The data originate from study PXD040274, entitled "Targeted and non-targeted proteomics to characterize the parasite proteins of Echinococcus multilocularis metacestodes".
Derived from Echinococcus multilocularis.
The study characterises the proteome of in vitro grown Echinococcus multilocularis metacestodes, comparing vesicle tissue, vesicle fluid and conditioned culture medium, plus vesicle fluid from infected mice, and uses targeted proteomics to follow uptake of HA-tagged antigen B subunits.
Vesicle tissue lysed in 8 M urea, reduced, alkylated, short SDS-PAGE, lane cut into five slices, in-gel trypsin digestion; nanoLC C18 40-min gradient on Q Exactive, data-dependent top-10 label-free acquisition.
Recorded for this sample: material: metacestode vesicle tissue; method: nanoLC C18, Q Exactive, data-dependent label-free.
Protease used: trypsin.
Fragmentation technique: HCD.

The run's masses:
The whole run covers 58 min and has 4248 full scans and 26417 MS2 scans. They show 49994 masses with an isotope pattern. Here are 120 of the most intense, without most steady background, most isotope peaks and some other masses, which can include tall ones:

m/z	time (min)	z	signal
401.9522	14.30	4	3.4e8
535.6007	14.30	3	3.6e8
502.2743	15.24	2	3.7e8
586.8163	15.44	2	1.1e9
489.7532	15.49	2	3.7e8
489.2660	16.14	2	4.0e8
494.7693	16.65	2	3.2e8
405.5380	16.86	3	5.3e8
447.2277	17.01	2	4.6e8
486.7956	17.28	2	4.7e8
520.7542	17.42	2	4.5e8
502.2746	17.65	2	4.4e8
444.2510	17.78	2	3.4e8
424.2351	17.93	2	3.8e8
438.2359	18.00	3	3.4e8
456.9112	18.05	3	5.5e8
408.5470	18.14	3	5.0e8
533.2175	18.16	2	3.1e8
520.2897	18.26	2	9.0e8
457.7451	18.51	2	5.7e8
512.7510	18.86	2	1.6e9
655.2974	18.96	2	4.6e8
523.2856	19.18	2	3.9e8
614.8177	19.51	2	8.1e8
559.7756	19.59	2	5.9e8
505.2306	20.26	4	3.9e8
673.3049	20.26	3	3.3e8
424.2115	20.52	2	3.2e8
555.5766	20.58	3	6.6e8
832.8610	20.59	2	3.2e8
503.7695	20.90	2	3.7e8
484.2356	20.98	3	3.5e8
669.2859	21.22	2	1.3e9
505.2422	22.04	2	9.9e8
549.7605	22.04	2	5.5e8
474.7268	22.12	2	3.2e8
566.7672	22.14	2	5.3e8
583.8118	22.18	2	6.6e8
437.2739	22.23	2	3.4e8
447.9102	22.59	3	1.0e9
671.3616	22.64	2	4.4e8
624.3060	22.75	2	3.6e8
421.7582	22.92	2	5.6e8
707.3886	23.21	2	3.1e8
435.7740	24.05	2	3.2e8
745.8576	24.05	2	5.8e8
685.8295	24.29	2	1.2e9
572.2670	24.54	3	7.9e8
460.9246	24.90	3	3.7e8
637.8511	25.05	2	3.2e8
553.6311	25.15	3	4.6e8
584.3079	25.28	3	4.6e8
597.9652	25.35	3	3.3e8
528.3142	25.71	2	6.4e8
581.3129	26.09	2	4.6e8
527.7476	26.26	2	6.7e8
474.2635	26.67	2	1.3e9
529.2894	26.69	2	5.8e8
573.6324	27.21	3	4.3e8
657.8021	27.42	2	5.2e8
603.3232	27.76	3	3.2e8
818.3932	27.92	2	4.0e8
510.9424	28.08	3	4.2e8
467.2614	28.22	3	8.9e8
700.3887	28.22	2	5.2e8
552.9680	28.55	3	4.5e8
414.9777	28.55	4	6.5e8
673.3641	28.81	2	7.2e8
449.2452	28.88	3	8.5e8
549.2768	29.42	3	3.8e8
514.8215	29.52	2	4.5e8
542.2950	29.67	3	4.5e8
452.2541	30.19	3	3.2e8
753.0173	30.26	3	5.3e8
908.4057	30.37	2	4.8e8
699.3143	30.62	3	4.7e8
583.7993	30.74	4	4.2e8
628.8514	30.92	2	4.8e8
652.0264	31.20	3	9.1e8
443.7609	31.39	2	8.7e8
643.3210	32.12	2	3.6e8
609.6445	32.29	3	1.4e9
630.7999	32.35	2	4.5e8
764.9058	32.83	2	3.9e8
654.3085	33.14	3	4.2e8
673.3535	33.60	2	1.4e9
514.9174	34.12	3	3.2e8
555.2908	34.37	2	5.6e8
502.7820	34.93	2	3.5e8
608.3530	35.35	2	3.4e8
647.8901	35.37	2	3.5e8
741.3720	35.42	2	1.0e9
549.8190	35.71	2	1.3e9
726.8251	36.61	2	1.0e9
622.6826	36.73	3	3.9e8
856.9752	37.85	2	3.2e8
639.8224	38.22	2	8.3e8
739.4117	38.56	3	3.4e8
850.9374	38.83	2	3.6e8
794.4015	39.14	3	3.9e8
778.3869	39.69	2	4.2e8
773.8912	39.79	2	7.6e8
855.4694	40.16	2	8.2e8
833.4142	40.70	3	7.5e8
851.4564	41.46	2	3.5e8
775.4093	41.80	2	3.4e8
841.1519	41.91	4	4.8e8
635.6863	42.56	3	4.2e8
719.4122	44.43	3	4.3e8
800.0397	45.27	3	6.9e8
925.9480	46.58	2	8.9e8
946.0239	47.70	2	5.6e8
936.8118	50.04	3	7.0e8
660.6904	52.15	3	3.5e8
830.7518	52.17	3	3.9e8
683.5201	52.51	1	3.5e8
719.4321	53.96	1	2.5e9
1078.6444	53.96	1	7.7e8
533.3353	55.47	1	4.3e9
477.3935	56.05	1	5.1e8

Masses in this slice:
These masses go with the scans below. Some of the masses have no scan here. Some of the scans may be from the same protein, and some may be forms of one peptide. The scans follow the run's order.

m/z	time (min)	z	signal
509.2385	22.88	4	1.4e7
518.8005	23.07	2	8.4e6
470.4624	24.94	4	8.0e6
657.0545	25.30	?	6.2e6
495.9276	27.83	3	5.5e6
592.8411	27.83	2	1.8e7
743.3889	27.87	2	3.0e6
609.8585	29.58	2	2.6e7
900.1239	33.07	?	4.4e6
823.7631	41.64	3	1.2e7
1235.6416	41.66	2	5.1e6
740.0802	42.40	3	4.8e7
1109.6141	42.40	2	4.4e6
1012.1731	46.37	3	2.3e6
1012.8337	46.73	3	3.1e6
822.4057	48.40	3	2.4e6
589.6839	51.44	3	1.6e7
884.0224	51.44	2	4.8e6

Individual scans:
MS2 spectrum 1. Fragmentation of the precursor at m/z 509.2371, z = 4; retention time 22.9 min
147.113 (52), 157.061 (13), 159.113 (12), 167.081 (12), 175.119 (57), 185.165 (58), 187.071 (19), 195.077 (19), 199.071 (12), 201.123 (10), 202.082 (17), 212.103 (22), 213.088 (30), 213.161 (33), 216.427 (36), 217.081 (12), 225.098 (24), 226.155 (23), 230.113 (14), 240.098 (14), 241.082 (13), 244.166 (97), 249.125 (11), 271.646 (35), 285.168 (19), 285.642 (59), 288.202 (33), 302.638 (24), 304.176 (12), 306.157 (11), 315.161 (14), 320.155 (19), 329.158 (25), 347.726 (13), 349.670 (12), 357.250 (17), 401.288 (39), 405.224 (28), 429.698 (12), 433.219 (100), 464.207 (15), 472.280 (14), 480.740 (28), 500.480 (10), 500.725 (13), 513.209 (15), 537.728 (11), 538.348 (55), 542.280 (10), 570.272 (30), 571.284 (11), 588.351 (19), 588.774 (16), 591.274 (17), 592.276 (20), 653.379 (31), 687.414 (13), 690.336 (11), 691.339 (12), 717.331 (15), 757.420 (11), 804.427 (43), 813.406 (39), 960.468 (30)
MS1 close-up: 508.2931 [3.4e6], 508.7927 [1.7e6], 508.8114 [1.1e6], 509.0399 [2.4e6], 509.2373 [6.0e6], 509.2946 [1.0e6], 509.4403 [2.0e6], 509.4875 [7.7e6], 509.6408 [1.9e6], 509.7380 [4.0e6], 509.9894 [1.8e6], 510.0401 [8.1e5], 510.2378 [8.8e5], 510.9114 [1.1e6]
Suggested sequence: RFEHSSNSEFC(cam)DHLLR
Chance of being right: 99%
Source protein: Dolichyl-diphosphooligosaccharide--protein glycosyltransferase 48 kDa subunit (EmuJ_000525600, A0A068Y0H7)
Assignments: y1 (175.119), int(SE-18) (199.071), int(SN) (202.082), int(SE) (217.081), int(HS) (225.098), b4(2+) (285.642), y2 (288.202), b2 (304.176), b5-18(2+) (320.155), b5(2+) (329.158), y3 (401.288), a3 (405.224), b7(2+) (429.698), b3 (433.219), b8-18(2+) (464.207), y7(2+) (480.740), b9(2+) (537.728), y4 (538.348), a4 (542.280), b4 (570.272), y9(2+) (588.774), y5 (653.379), y6 (813.406), y7 (960.468)

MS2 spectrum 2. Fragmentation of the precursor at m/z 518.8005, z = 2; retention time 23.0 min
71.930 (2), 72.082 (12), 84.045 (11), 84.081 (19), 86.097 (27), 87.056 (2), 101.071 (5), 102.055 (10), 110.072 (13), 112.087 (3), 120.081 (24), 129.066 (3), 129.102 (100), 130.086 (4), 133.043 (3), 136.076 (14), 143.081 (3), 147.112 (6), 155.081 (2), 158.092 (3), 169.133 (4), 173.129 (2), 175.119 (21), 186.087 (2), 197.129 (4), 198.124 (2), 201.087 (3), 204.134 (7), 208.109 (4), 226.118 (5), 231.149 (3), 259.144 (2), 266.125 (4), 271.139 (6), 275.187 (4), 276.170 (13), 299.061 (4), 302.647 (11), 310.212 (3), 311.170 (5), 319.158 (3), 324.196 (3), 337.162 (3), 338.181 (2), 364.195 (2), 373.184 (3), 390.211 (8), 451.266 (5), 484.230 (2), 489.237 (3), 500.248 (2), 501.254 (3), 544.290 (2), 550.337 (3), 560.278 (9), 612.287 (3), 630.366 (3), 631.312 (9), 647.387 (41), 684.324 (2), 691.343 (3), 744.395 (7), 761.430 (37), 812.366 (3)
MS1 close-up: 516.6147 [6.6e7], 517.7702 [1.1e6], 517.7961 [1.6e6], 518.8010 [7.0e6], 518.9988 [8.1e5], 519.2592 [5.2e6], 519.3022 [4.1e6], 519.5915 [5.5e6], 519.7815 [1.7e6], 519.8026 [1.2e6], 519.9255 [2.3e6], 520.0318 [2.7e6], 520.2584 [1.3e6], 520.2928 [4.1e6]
Suggested sequence: FKNPVLYR
Chance of being right: 99%
Source protein: Dolichyl-diphosphooligosaccharide--protein glycosyltransferase 48 kDa subunit (EmuJ_000525600, A0A068Y0H7)
Assignments: imm V (72.082), imm K-17 (84.081), imm L/I (86.097), imm N (87.056), imm R-17 (112.087), imm F (120.081), imm Y (136.076), y1-17 (158.092), int(PV-28) (169.133), y1 (175.119), int(PV) (197.129), b2-17 (259.144), b2 (276.170), int(PVL) (310.212), int(NPV) (311.170), y5(2+) (324.196), y2 (338.181), b3-17 (373.184), b3 (390.211), y3 (451.266), y4 (550.337), y5-17 (630.366), y5 (647.387), y6 (761.430)
Another precursor seems to contribute: HQAFQAELAANAER [z=3] - b2 (266.125), b3 (337.162), b4 (484.230), y4 (489.237), y5 (560.278), b5 (612.287), y6 (631.312), y7 (744.395), b7 (812.366)

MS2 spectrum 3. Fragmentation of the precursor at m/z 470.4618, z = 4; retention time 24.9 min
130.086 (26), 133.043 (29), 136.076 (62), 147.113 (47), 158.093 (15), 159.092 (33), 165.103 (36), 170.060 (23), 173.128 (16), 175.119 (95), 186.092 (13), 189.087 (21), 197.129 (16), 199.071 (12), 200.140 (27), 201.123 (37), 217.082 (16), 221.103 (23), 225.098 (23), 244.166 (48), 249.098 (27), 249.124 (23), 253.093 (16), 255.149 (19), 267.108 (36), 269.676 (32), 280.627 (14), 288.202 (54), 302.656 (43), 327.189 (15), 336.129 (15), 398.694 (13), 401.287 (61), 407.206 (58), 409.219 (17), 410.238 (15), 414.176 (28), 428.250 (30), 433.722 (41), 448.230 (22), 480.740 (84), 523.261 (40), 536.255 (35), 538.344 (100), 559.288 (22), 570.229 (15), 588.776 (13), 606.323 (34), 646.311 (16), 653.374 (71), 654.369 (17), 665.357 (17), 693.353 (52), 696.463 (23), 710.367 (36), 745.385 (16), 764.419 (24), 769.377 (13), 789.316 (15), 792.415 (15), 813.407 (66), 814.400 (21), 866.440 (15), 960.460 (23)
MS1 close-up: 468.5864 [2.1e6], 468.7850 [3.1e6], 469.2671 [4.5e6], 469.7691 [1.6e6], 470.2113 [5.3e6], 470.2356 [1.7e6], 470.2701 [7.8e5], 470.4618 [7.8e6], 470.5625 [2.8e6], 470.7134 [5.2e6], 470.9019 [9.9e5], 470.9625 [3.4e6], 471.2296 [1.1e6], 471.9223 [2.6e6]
Suggested sequence: FEHSSNSEFC(cam)DHLLR at M+1
Chance of being right: 99%
Source protein: Dolichyl-diphosphooligosaccharide--protein glycosyltransferase 48 kDa subunit (EmuJ_000525600, A0A068Y0H7)
Assignments: imm C(cam) (133.043), y1-17 (158.093), y1 (175.119), int(SE-28) (189.087), int(SE-18) (199.071), int(SE) (217.082), int(HS) (225.098), int(EH-18) (249.098), a2 (249.124), int(DH) (253.093), int(EH) (267.108), y4(2+) (269.676), y2 (288.202), y5(2+) (327.189), y6-17(2+) (398.694), y3 (401.287), y6(2+) (407.206), b3 (414.176), y7(2+) (480.740), y8-18(2+) (536.255), y4 (538.344), b5-18 (570.229), y9(2+) (588.776), y5 (653.374), b7 (789.316), y6 (813.407)

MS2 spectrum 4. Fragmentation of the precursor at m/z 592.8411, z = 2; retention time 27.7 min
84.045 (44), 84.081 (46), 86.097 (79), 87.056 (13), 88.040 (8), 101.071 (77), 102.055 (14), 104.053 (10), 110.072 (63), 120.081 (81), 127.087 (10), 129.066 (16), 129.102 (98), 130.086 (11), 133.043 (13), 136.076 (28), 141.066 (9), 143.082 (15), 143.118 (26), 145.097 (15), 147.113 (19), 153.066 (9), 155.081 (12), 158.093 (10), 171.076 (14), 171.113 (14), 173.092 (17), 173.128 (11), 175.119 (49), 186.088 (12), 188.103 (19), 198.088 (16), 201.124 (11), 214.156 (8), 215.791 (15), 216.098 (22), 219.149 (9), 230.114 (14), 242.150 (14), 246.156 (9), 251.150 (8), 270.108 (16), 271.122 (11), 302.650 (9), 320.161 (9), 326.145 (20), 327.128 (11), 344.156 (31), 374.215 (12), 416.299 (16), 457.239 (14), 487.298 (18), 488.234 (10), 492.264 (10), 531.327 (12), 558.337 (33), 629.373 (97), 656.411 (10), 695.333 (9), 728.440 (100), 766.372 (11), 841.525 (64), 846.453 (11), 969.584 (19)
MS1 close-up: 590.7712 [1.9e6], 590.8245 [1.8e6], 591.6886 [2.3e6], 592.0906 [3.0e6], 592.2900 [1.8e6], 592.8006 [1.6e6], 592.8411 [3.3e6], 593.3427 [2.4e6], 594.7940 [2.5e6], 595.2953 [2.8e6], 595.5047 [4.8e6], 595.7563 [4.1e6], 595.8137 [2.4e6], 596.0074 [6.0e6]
Suggested sequence: NTQLVAALQAR
Chance of being right: 99%
Source protein: Dolichyl-diphosphooligosaccharide--protein glycosyltransferase 48 kDa subunit (EmuJ_000525600, A0A068Y0H7)
Assignments: imm Q-17 (84.045), imm L/I (86.097), a1 (87.056), imm Q (101.071), int(AA) (143.082), int(VA-28) (143.118), y1-17 (158.093), int(VA) (171.113), y1 (175.119), a2 (188.103), b2-18 (198.088), int(QL-28) (214.156), b2 (216.098), int(TQ) (230.114), int(QL) (242.150), y2 (246.156), b3-18 (326.145), b3-17 (327.128), b3 (344.156), y3 (374.215), b4 (457.239), y4 (487.298), y5 (558.337), y6 (629.373), y7 (728.440), y8 (841.525), y9 (969.584)

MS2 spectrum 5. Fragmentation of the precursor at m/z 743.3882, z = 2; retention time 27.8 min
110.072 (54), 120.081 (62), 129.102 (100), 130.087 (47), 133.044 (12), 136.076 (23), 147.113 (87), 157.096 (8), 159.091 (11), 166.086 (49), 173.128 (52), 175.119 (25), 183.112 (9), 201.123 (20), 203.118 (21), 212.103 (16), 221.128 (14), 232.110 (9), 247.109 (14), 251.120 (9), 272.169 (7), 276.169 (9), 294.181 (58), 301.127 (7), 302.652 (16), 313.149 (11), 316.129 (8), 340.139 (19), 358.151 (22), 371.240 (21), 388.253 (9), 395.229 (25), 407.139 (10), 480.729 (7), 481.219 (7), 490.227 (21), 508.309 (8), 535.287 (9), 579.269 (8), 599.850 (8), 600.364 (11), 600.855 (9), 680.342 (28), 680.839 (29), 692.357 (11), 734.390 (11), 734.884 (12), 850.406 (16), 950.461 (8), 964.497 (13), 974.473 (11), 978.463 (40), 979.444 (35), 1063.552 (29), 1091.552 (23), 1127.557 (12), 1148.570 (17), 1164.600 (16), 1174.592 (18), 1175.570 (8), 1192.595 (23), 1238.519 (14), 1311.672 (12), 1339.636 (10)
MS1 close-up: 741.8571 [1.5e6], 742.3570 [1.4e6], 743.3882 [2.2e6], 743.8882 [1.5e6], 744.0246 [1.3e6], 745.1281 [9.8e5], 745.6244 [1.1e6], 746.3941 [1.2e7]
Suggested sequence: SLTDRNYQLTFK
Chance of being right: 99%
Source protein: Dolichyl-diphosphooligosaccharide--protein glycosyltransferase 48 kDa subunit (EmuJ_000525600, A0A068Y0H7)
Assignments: imm F (120.081), y1-18 (129.102), y1-17 (130.087), imm Y (136.076), y1 (147.113), a2 (173.128), b2-18 (183.112), b2 (201.123), y2-18 (276.169), y2 (294.181), y3 (395.229), b8-18(2+) (480.729), b8-17(2+) (481.219), y4 (508.309), parent-18(2+) (734.390), b7 (850.406), b8 (978.463), a9 (1063.552), b9 (1091.552), a10 (1164.600), b10-18 (1174.592), b10-17 (1175.570), b10 (1192.595)

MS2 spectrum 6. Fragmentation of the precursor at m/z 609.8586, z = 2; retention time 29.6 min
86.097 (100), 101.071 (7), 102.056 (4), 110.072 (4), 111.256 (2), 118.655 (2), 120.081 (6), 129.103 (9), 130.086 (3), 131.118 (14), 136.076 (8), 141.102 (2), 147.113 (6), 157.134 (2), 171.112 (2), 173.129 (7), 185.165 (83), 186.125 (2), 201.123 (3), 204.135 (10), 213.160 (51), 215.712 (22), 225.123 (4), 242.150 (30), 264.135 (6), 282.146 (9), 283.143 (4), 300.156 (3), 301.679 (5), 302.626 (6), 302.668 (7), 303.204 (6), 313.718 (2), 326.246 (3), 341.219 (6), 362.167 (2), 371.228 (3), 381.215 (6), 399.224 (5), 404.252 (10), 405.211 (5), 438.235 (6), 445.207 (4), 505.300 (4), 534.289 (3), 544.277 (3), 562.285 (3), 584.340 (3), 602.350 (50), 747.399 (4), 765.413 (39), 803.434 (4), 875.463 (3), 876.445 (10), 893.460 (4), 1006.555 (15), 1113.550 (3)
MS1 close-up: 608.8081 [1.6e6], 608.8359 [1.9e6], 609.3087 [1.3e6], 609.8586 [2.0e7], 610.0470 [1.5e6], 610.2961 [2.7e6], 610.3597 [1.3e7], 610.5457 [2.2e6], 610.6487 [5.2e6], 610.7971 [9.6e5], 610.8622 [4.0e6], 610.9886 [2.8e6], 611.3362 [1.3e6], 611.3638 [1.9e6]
Suggested sequence: IVLQYPTTVGK
Chance of being right: 99%
Source protein: Dolichyl-diphosphooligosaccharide--protein glycosyltransferase 48 kDa subunit (EmuJ_000525600, A0A068Y0H7)
Assignments: imm L/I (86.097), imm Q (101.071), y1-18 (129.103), y1-17 (130.086), imm Y (136.076), y1 (147.113), int(TV-28) (173.129), a2 (185.165), y2-18 (186.125), int(TV) (201.123), y2 (204.135), b2 (213.160), int(LQ) (242.150), int(PTT-18) (282.146), int(PTT) (300.156), y6(2+) (301.679), y3 (303.204), b3 (326.246), int(VLQ) (341.219), int(PTTV) (399.224), y4 (404.252), int(LQY) (405.211), y8-18(2+) (438.235), y5 (505.300), y6-18 (584.340), y6 (602.350), y7-18 (747.399), y7 (765.413), y8-18 (875.463), y8-17 (876.445), y8 (893.460), y9 (1006.555)

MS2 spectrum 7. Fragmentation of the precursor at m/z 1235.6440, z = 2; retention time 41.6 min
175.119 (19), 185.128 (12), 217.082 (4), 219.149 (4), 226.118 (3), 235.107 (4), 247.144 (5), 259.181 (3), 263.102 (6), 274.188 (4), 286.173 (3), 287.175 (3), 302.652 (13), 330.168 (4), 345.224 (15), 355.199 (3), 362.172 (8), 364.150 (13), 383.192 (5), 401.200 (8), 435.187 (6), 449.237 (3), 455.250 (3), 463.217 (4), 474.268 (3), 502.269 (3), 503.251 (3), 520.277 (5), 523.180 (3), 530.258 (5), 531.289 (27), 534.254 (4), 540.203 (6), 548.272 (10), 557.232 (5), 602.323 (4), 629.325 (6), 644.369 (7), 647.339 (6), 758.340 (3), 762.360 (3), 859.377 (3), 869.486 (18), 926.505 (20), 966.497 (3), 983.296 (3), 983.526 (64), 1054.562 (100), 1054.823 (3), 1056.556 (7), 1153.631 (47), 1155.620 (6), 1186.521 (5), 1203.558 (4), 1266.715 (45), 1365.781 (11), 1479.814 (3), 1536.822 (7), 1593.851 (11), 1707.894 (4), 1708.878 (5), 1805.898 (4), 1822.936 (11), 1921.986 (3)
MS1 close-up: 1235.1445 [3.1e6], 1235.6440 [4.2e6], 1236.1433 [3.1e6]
Suggested sequence: ALTDFVDNGGNVLVAGGPQLGEAVR at M+1
Chance of being right: 99%
Source protein: Dolichyl-diphosphooligosaccharide--protein glycosyltransferase 48 kDa subunit (EmuJ_000525600, A0A068Y0H7)
Assignments: y1 (175.119), b2 (185.128), int(TD) (217.082), int(FV-28) (219.149), int(PQ) (226.118), int(DF-28) (235.107), int(FV) (247.144), int(DF) (263.102), y2 (274.188), b3 (286.173), int(LTD) (330.168), y3 (345.224), int(DFV) (362.172), int(TDF) (364.150), b4-18 (383.192), b4 (401.200), int(TDFV) (463.217), y4 (474.268), a5 (520.277), b5-18 (530.258), y5 (531.289), b5 (548.272), b6-18 (629.325), y6 (644.369), b6 (647.339), b7 (762.360), b8-17 (859.377), y8 (869.486), y9 (926.505), y10-17 (966.497), y10 (983.526), y11 (1054.562), y12 (1153.631), b12-17 (1186.521), b12 (1203.558), y13 (1266.715), y14 (1365.781), y15 (1479.814), y16 (1536.822), y17 (1593.851), y18 (1707.894), y19-17 (1805.898), y19 (1822.936), y20 (1921.986)

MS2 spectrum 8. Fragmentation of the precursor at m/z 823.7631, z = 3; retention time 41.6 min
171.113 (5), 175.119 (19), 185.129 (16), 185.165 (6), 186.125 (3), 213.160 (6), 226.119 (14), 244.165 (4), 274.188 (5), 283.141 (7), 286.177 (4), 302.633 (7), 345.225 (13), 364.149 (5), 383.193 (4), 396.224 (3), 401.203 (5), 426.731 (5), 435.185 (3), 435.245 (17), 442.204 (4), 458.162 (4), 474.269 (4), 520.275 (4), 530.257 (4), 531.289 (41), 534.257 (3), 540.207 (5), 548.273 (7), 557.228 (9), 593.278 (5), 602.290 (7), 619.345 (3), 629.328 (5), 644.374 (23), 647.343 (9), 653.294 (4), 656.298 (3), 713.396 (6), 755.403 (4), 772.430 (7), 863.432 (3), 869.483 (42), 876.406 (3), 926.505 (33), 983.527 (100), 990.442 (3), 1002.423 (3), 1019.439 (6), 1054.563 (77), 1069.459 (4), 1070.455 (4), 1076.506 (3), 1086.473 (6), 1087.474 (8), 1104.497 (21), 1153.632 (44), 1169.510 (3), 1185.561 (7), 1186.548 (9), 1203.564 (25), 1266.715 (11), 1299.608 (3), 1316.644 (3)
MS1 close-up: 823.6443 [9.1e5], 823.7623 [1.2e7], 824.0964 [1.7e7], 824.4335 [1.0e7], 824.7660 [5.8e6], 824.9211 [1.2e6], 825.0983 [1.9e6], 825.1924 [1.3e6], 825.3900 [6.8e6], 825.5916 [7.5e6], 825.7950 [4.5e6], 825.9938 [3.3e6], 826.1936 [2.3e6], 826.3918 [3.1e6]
Suggested sequence: ALTDFVDNGGNVLVAGGPQLGEAVR
Chance of being right: 99%
Source protein: Dolichyl-diphosphooligosaccharide--protein glycosyltransferase 48 kDa subunit (EmuJ_000525600, A0A068Y0H7)
Assignments: int(VA) (171.113), y1 (175.119), b2 (185.129), int(VL-28) (185.165), int(VL) (213.160), int(PQ) (226.119), y2 (274.188), int(GPQ) (283.141), b3 (286.177), y3 (345.225), int(TDF) (364.149), b4-18 (383.193), int(GPQL) (396.224), b4 (401.203), y8-17(2+) (426.731), y8(2+) (435.245), y4 (474.269), a5 (520.275), b5-18 (530.257), y5 (531.289), b5 (548.273), a6 (619.345), b6-18 (629.328), y6 (644.374), b6 (647.343), y7-17 (755.403), y7 (772.430), y8 (869.483), b8 (876.406), y9 (926.505), y10 (983.527), y11 (1054.563), a11 (1076.506), b11-17 (1087.474), b11 (1104.497), y12 (1153.632), b12-18 (1185.561), b12-17 (1186.548), b12 (1203.564), y13 (1266.715), b13 (1316.644)

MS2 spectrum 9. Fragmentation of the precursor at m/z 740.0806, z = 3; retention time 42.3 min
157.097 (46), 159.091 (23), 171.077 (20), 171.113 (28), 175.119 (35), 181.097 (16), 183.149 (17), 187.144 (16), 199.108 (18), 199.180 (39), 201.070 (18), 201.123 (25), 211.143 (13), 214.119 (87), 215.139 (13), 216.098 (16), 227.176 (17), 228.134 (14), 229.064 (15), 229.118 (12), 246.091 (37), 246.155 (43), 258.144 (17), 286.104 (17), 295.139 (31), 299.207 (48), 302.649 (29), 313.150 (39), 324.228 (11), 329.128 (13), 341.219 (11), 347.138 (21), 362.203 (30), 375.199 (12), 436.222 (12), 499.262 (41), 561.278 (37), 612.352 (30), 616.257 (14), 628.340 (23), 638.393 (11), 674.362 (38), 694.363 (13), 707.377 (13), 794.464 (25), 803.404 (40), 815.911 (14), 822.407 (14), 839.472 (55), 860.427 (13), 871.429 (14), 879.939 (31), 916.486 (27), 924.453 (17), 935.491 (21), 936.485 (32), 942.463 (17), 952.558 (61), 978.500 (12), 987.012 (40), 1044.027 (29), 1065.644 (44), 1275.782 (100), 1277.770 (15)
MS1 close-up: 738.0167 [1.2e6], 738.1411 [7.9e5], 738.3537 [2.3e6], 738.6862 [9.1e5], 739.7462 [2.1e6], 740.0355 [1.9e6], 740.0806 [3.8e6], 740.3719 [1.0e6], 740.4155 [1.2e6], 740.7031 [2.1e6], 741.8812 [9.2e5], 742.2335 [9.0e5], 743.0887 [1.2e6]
Suggested sequence: GVGISTDPTNPLLINILHGSAK at M+1
Chance of being right: 90%
Source protein: Dolichyl-diphosphooligosaccharide--protein glycosyltransferase 48 kDa subunit (EmuJ_000525600, A0A068Y0H7)
Assignments: b2 (157.097), y2-17 (201.123), b3 (214.119), int(GSA) (216.098), int(GIS) (258.144), int(PTN-18) (295.139), int(PTN) (313.150), int(PLL) (324.228), int(LIN) (341.219), y4 (362.203), y5 (499.262), y6 (612.352), y12(2+) (638.393), y15(2+) (794.464), y8 (839.472), y9 (952.558), y10 (1065.644), y12 (1275.782)

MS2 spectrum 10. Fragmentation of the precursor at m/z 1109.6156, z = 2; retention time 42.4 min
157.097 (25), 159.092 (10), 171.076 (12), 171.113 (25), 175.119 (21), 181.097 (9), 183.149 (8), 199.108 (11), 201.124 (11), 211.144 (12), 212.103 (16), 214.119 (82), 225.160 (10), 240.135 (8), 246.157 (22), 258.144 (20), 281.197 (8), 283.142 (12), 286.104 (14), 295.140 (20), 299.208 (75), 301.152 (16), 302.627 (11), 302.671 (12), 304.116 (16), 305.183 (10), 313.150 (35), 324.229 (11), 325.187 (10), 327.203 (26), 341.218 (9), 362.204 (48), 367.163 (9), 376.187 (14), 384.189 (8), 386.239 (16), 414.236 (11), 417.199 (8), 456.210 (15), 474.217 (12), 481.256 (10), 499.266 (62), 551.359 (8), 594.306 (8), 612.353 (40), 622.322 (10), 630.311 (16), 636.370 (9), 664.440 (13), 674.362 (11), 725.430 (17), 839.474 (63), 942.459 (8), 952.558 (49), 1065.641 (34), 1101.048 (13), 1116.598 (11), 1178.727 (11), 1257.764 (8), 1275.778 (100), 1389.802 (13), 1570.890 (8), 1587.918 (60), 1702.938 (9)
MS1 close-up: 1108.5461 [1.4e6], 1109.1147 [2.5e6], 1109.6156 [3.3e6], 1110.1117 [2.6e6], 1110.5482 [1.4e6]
Suggested sequence: GVGISTDPTNPLLINILHGSAK at M+1
Chance of being right: 99%
Source protein: Dolichyl-diphosphooligosaccharide--protein glycosyltransferase 48 kDa subunit (EmuJ_000525600, A0A068Y0H7)
Assignments: b2 (157.097), int(GI) (171.113), int(PT-18) (181.097), int(PL-28) (183.149), int(PT) (199.108), y2-17 (201.124), int(PL) (211.144), int(NP) (212.103), b3 (214.119), int(GIS-18) (240.135), int(GIS) (258.144), int(STD-18) (286.104), int(PTN-18) (295.140), a4 (299.208), int(STD) (304.116), y3 (305.183), int(PTN) (313.150), int(PLL) (324.229), int(NPL) (325.187), b4 (327.203), int(LIN) (341.218), y4 (362.204), a5 (386.239), b5 (414.236), int(ISTD) (417.199), y5-18 (481.256), y5 (499.266), int(PLLIN) (551.359), b7 (630.311), int(PTNPLL) (636.370), int(PLLINI) (664.440), y7 (725.430), y8 (839.474), b10 (942.459), y9 (952.558), y10 (1065.641), y11 (1178.727), y12-18 (1257.764), y12 (1275.778), y15-17 (1570.890), y15 (1587.918), y16 (1702.938)

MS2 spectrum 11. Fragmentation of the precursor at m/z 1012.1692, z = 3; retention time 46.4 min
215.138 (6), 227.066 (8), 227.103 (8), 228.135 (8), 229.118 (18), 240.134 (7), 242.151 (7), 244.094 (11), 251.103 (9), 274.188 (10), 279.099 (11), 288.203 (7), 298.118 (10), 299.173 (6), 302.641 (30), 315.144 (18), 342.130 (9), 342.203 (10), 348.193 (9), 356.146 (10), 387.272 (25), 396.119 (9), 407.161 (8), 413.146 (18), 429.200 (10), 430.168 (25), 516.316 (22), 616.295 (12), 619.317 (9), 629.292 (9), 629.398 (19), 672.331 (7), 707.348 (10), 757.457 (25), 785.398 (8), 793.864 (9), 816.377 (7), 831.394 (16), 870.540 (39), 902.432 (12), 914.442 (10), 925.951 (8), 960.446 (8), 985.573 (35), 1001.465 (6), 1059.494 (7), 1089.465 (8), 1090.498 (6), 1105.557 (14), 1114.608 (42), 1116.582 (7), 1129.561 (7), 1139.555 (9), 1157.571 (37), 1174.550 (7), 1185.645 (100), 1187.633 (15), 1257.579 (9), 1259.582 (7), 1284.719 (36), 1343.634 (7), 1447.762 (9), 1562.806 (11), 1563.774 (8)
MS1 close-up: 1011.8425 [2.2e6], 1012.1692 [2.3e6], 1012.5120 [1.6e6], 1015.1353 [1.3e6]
Suggested sequence: IDIAEKDESGVWQDYVAEDIQLELVR at M+1
Chance of being right: 90%
Not ruled out: IDIAEKDESGVWQ(deam)DYVAEDIQLELVR (5%)
Source protein: Dolichyl-diphosphooligosaccharide--protein glycosyltransferase 48 kDa subunit (EmuJ_000525600, A0A068Y0H7)
Assignments (top candidate): b2 (229.118), int(IQ) (242.151), int(QD) (244.094), int(DY-28) (251.103), y2 (274.188), int(DY) (279.099), int(WQ) (315.144), b3 (342.203), y3 (387.272), int(DIAE) (429.200), y4 (516.316), y5 (629.398), b12(2+) (672.331), y6 (757.457), b7 (785.398), b14(2+) (793.864), y7 (870.540), b8 (914.442), b17(2+) (960.446), y8 (985.573), b9 (1001.465), y9 (1114.608), b11-18 (1139.555), b11 (1157.571), y10 (1185.645), b22(2+) (1259.582), y11 (1284.719), b12 (1343.634), y12 (1447.762), y13 (1562.806)

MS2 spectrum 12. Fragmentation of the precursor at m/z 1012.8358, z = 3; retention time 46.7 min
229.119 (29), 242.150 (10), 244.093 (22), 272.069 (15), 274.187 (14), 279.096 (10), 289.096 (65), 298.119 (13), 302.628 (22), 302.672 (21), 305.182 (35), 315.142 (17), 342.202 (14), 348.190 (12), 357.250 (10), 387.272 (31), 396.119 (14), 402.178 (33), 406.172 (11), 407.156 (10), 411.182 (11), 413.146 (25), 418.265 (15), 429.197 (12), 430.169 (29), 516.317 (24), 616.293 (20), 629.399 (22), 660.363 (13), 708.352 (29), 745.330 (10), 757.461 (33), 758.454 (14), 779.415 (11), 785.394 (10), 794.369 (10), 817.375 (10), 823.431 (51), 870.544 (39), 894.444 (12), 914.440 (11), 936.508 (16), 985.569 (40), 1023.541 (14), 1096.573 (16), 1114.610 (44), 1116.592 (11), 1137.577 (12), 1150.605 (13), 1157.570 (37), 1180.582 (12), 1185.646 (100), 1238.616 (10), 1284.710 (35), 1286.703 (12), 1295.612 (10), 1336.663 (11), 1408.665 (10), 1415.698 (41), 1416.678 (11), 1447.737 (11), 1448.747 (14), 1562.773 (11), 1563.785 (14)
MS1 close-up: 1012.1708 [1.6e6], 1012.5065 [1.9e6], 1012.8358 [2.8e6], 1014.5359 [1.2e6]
Suggested sequence: IDIAEKDESGVWQ(deam)DYVAEDIQLELVR at M+2
Chance of being right: 85%
Not ruled out: other (15%)
Source protein: Dolichyl-diphosphooligosaccharide--protein glycosyltransferase 48 kDa subunit (EmuJ_000525600, A0A068Y0H7)
Assignments: b2 (229.119), y2 (274.187), b3 (342.202), y3 (387.272), int(DIAE) (429.197), y4 (516.317), y5 (629.399), y6 (757.461), b7 (785.394), b14(2+) (794.369), y7 (870.544), b8 (914.440), y8 (985.569), y9 (1114.610), b11 (1157.570), y10 (1185.646), y21-17(2+) (1238.616), y11 (1284.710)

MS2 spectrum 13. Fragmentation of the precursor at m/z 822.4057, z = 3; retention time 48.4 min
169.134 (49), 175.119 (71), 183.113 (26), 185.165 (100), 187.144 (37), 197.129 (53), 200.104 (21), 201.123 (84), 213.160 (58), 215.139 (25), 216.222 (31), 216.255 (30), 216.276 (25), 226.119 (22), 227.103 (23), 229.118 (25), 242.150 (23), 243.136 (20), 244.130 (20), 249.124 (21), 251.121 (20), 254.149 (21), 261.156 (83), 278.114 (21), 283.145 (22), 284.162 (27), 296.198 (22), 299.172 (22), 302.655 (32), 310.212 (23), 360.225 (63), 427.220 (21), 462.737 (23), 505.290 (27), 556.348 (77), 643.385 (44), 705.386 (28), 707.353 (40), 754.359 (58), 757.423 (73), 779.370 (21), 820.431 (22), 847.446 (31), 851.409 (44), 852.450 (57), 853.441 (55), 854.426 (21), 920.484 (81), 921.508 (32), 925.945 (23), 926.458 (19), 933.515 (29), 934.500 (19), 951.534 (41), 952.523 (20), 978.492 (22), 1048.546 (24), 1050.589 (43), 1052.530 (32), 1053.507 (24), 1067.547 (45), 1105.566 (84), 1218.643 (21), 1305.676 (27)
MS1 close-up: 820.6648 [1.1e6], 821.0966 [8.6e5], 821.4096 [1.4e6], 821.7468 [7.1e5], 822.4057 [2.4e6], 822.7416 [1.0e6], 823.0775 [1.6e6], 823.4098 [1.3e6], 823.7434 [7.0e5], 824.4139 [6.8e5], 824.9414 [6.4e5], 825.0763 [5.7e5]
Suggested sequence: IVFTGSIEMFSDAFYNSPVVNK
Chance of being right: 90%
Source protein: Dolichyl-diphosphooligosaccharide--protein glycosyltransferase 48 kDa subunit (EmuJ_000525600, A0A068Y0H7)
Assignments: a2 (185.165), b2 (213.160), y2-17 (244.130), y2 (261.156), int(SPV) (284.162), int(PVV) (296.198), b3 (360.225), y5 (556.348), y6 (643.385), y7 (757.423), b8 (847.446), y8 (920.484), b9 (978.492), y19(2+) (1053.507), y9 (1067.547)

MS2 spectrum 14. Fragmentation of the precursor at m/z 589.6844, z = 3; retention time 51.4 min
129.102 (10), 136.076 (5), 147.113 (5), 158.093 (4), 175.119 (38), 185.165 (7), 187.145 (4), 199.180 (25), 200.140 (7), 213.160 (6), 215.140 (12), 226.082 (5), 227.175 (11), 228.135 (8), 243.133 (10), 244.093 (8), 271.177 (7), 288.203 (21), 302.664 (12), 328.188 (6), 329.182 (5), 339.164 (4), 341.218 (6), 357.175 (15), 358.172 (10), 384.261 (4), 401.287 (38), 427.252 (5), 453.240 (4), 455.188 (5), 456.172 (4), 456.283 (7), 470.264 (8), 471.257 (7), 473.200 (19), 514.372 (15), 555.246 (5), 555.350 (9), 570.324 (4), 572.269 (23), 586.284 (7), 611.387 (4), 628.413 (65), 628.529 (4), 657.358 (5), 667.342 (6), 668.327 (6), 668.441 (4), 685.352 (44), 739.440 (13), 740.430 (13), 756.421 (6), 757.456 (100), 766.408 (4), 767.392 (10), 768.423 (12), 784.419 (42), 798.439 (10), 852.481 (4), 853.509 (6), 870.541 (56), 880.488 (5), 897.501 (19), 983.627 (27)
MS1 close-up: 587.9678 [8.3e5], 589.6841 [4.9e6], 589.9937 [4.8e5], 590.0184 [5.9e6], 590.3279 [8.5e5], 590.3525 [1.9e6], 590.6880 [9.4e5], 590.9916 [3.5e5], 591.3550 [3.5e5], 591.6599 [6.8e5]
Suggested sequence: DNKDVLVLIENIIIR
Chance of being right: 99%
Source protein: Dolichyl-diphosphooligosaccharide--protein glycosyltransferase 48 kDa subunit (EmuJ_000525600, A0A068Y0H7)
Assignments: y1-17 (158.093), y1 (175.119), int(VL-28) (185.165), int(LI-28) (199.180), int(NI-28) (200.140), int(VL) (213.160), int(IE-28) (215.140), int(EN-18) (226.082), int(LI) (227.175), int(NI) (228.135), int(IE) (243.133), int(EN) (244.093), y2-17 (271.177), y2 (288.203), int(DVL) (328.188), int(IEN-18) (339.164), int(NII) (341.218), int(IEN) (357.175), b3 (358.172), y3-17 (384.261), y3 (401.287), int(DVLV) (427.252), b4-18 (455.188), b4-17 (456.172), int(KDVL) (456.283), int(LIEN) (470.264), b4 (473.200), y4 (514.372), b5-17 (555.246), b10(2+) (570.324), b5 (572.269), y5-17 (611.387), y5 (628.413), a6 (657.358), b6-18 (667.342), b6-17 (668.327), b6 (685.352), y6-18 (739.440), b13(2+) (740.430), a7 (756.421), y6 (757.456), b7-18 (766.408), b7-17 (767.392), b7 (784.419), y7-17 (853.509), y7 (870.541), b8 (897.501), y8 (983.627)

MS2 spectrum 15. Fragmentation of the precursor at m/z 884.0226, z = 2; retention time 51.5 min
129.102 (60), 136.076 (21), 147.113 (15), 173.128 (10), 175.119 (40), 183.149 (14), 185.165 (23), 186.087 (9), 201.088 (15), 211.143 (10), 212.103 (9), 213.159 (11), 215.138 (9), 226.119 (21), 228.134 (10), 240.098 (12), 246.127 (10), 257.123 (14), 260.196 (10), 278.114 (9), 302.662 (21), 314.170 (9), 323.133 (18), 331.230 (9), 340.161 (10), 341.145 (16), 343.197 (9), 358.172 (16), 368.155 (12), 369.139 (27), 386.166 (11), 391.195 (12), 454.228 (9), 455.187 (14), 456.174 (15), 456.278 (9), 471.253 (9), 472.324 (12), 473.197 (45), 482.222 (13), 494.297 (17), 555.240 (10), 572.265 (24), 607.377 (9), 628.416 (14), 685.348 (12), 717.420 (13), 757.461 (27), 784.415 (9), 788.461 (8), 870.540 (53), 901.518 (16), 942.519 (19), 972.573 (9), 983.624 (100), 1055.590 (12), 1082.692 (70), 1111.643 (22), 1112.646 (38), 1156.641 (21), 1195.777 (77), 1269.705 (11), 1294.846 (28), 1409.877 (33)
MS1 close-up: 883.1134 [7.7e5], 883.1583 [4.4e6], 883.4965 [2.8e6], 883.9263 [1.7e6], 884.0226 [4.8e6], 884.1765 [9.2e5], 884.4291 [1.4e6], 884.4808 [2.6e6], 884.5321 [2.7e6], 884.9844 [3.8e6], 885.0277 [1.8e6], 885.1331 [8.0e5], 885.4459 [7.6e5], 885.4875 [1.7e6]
Same neutral mass as scan 14, at another charge and at about the same time. Recurring here: scan 14's b5, b6, b7, y1, y5, y6, y7 and y8.
Suggested sequence: DNKDVLVLIENIIIR
Chance of being right: 99%
Source protein: Dolichyl-diphosphooligosaccharide--protein glycosyltransferase 48 kDa subunit (EmuJ_000525600, A0A068Y0H7)
Assignments: y1 (175.119), int(VL-28) (185.165), int(VL) (213.159), int(NI) (228.134), b3-18 (340.161), b3-17 (341.145), int(KDV) (343.197), b3 (358.172), b4-18 (455.187), b4-17 (456.174), int(KDVL) (456.278), b4 (473.197), b5-17 (555.240), b5 (572.265), y5 (628.416), b6 (685.348), y6 (757.461), b7 (784.415), b14-17(2+) (788.461), y7 (870.540), y8 (983.624), y9 (1082.692), y10 (1195.777), y11 (1294.846), y12 (1409.877)

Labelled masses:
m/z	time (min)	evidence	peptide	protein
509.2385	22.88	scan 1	RFEHSSNSEFC(cam)DHLLR	Dolichyl-diphosphooligosaccharide--protein glycosyltransferase 48 kDa subunit (A0A068Y0H7)
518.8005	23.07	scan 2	FKNPVLYR	Dolichyl-diphosphooligosaccharide--protein glycosyltransferase 48 kDa subunit (A0A068Y0H7)
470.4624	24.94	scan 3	FEHSSNSEFC(cam)DHLLR at M+1	Dolichyl-diphosphooligosaccharide--protein glycosyltransferase 48 kDa subunit (A0A068Y0H7)
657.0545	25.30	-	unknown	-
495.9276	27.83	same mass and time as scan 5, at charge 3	SLTDRNYQLTFK	Dolichyl-diphosphooligosaccharide--protein glycosyltransferase 48 kDa subunit (A0A068Y0H7)
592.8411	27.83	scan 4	NTQLVAALQAR	Dolichyl-diphosphooligosaccharide--protein glycosyltransferase 48 kDa subunit (A0A068Y0H7)
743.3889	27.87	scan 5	SLTDRNYQLTFK	Dolichyl-diphosphooligosaccharide--protein glycosyltransferase 48 kDa subunit (A0A068Y0H7)
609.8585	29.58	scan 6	IVLQYPTTVGK	Dolichyl-diphosphooligosaccharide--protein glycosyltransferase 48 kDa subunit (A0A068Y0H7)
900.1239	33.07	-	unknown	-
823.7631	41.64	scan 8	ALTDFVDNGGNVLVAGGPQLGEAVR	Dolichyl-diphosphooligosaccharide--protein glycosyltransferase 48 kDa subunit (A0A068Y0H7)
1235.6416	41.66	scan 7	ALTDFVDNGGNVLVAGGPQLGEAVR at M+1	Dolichyl-diphosphooligosaccharide--protein glycosyltransferase 48 kDa subunit (A0A068Y0H7)
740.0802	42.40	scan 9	GVGISTDPTNPLLINILHGSAK at M+1	Dolichyl-diphosphooligosaccharide--protein glycosyltransferase 48 kDa subunit (A0A068Y0H7)
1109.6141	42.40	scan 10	GVGISTDPTNPLLINILHGSAK at M+1	Dolichyl-diphosphooligosaccharide--protein glycosyltransferase 48 kDa subunit (A0A068Y0H7)
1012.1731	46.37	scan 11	IDIAEKDESGVWQDYVAEDIQLELVR at M+1	Dolichyl-diphosphooligosaccharide--protein glycosyltransferase 48 kDa subunit (A0A068Y0H7)
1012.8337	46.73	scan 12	IDIAEKDESGVWQ(deam)DYVAEDIQLELVR at M+2	Dolichyl-diphosphooligosaccharide--protein glycosyltransferase 48 kDa subunit (A0A068Y0H7)
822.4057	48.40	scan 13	IVFTGSIEMFSDAFYNSPVVNK	Dolichyl-diphosphooligosaccharide--protein glycosyltransferase 48 kDa subunit (A0A068Y0H7)
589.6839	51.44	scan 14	DNKDVLVLIENIIIR	Dolichyl-diphosphooligosaccharide--protein glycosyltransferase 48 kDa subunit (A0A068Y0H7)
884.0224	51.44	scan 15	DNKDVLVLIENIIIR	Dolichyl-diphosphooligosaccharide--protein glycosyltransferase 48 kDa subunit (A0A068Y0H7)

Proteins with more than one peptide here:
- Scans 1, 2, 3, 4, 5, 6, 7, 8, 9, 10, 11, 12, 13, 14 and 15: 11 peptides of Dolichyl-diphosphooligosaccharide--protein glycosyltransferase 48 kDa subunit (EmuJ_000525600, A0A068Y0H7). These scans cover residues 20-34, 43-54, 92-116, 167-196, 205-226, 231-252, 257-272 and 310-335 of its 435 residues.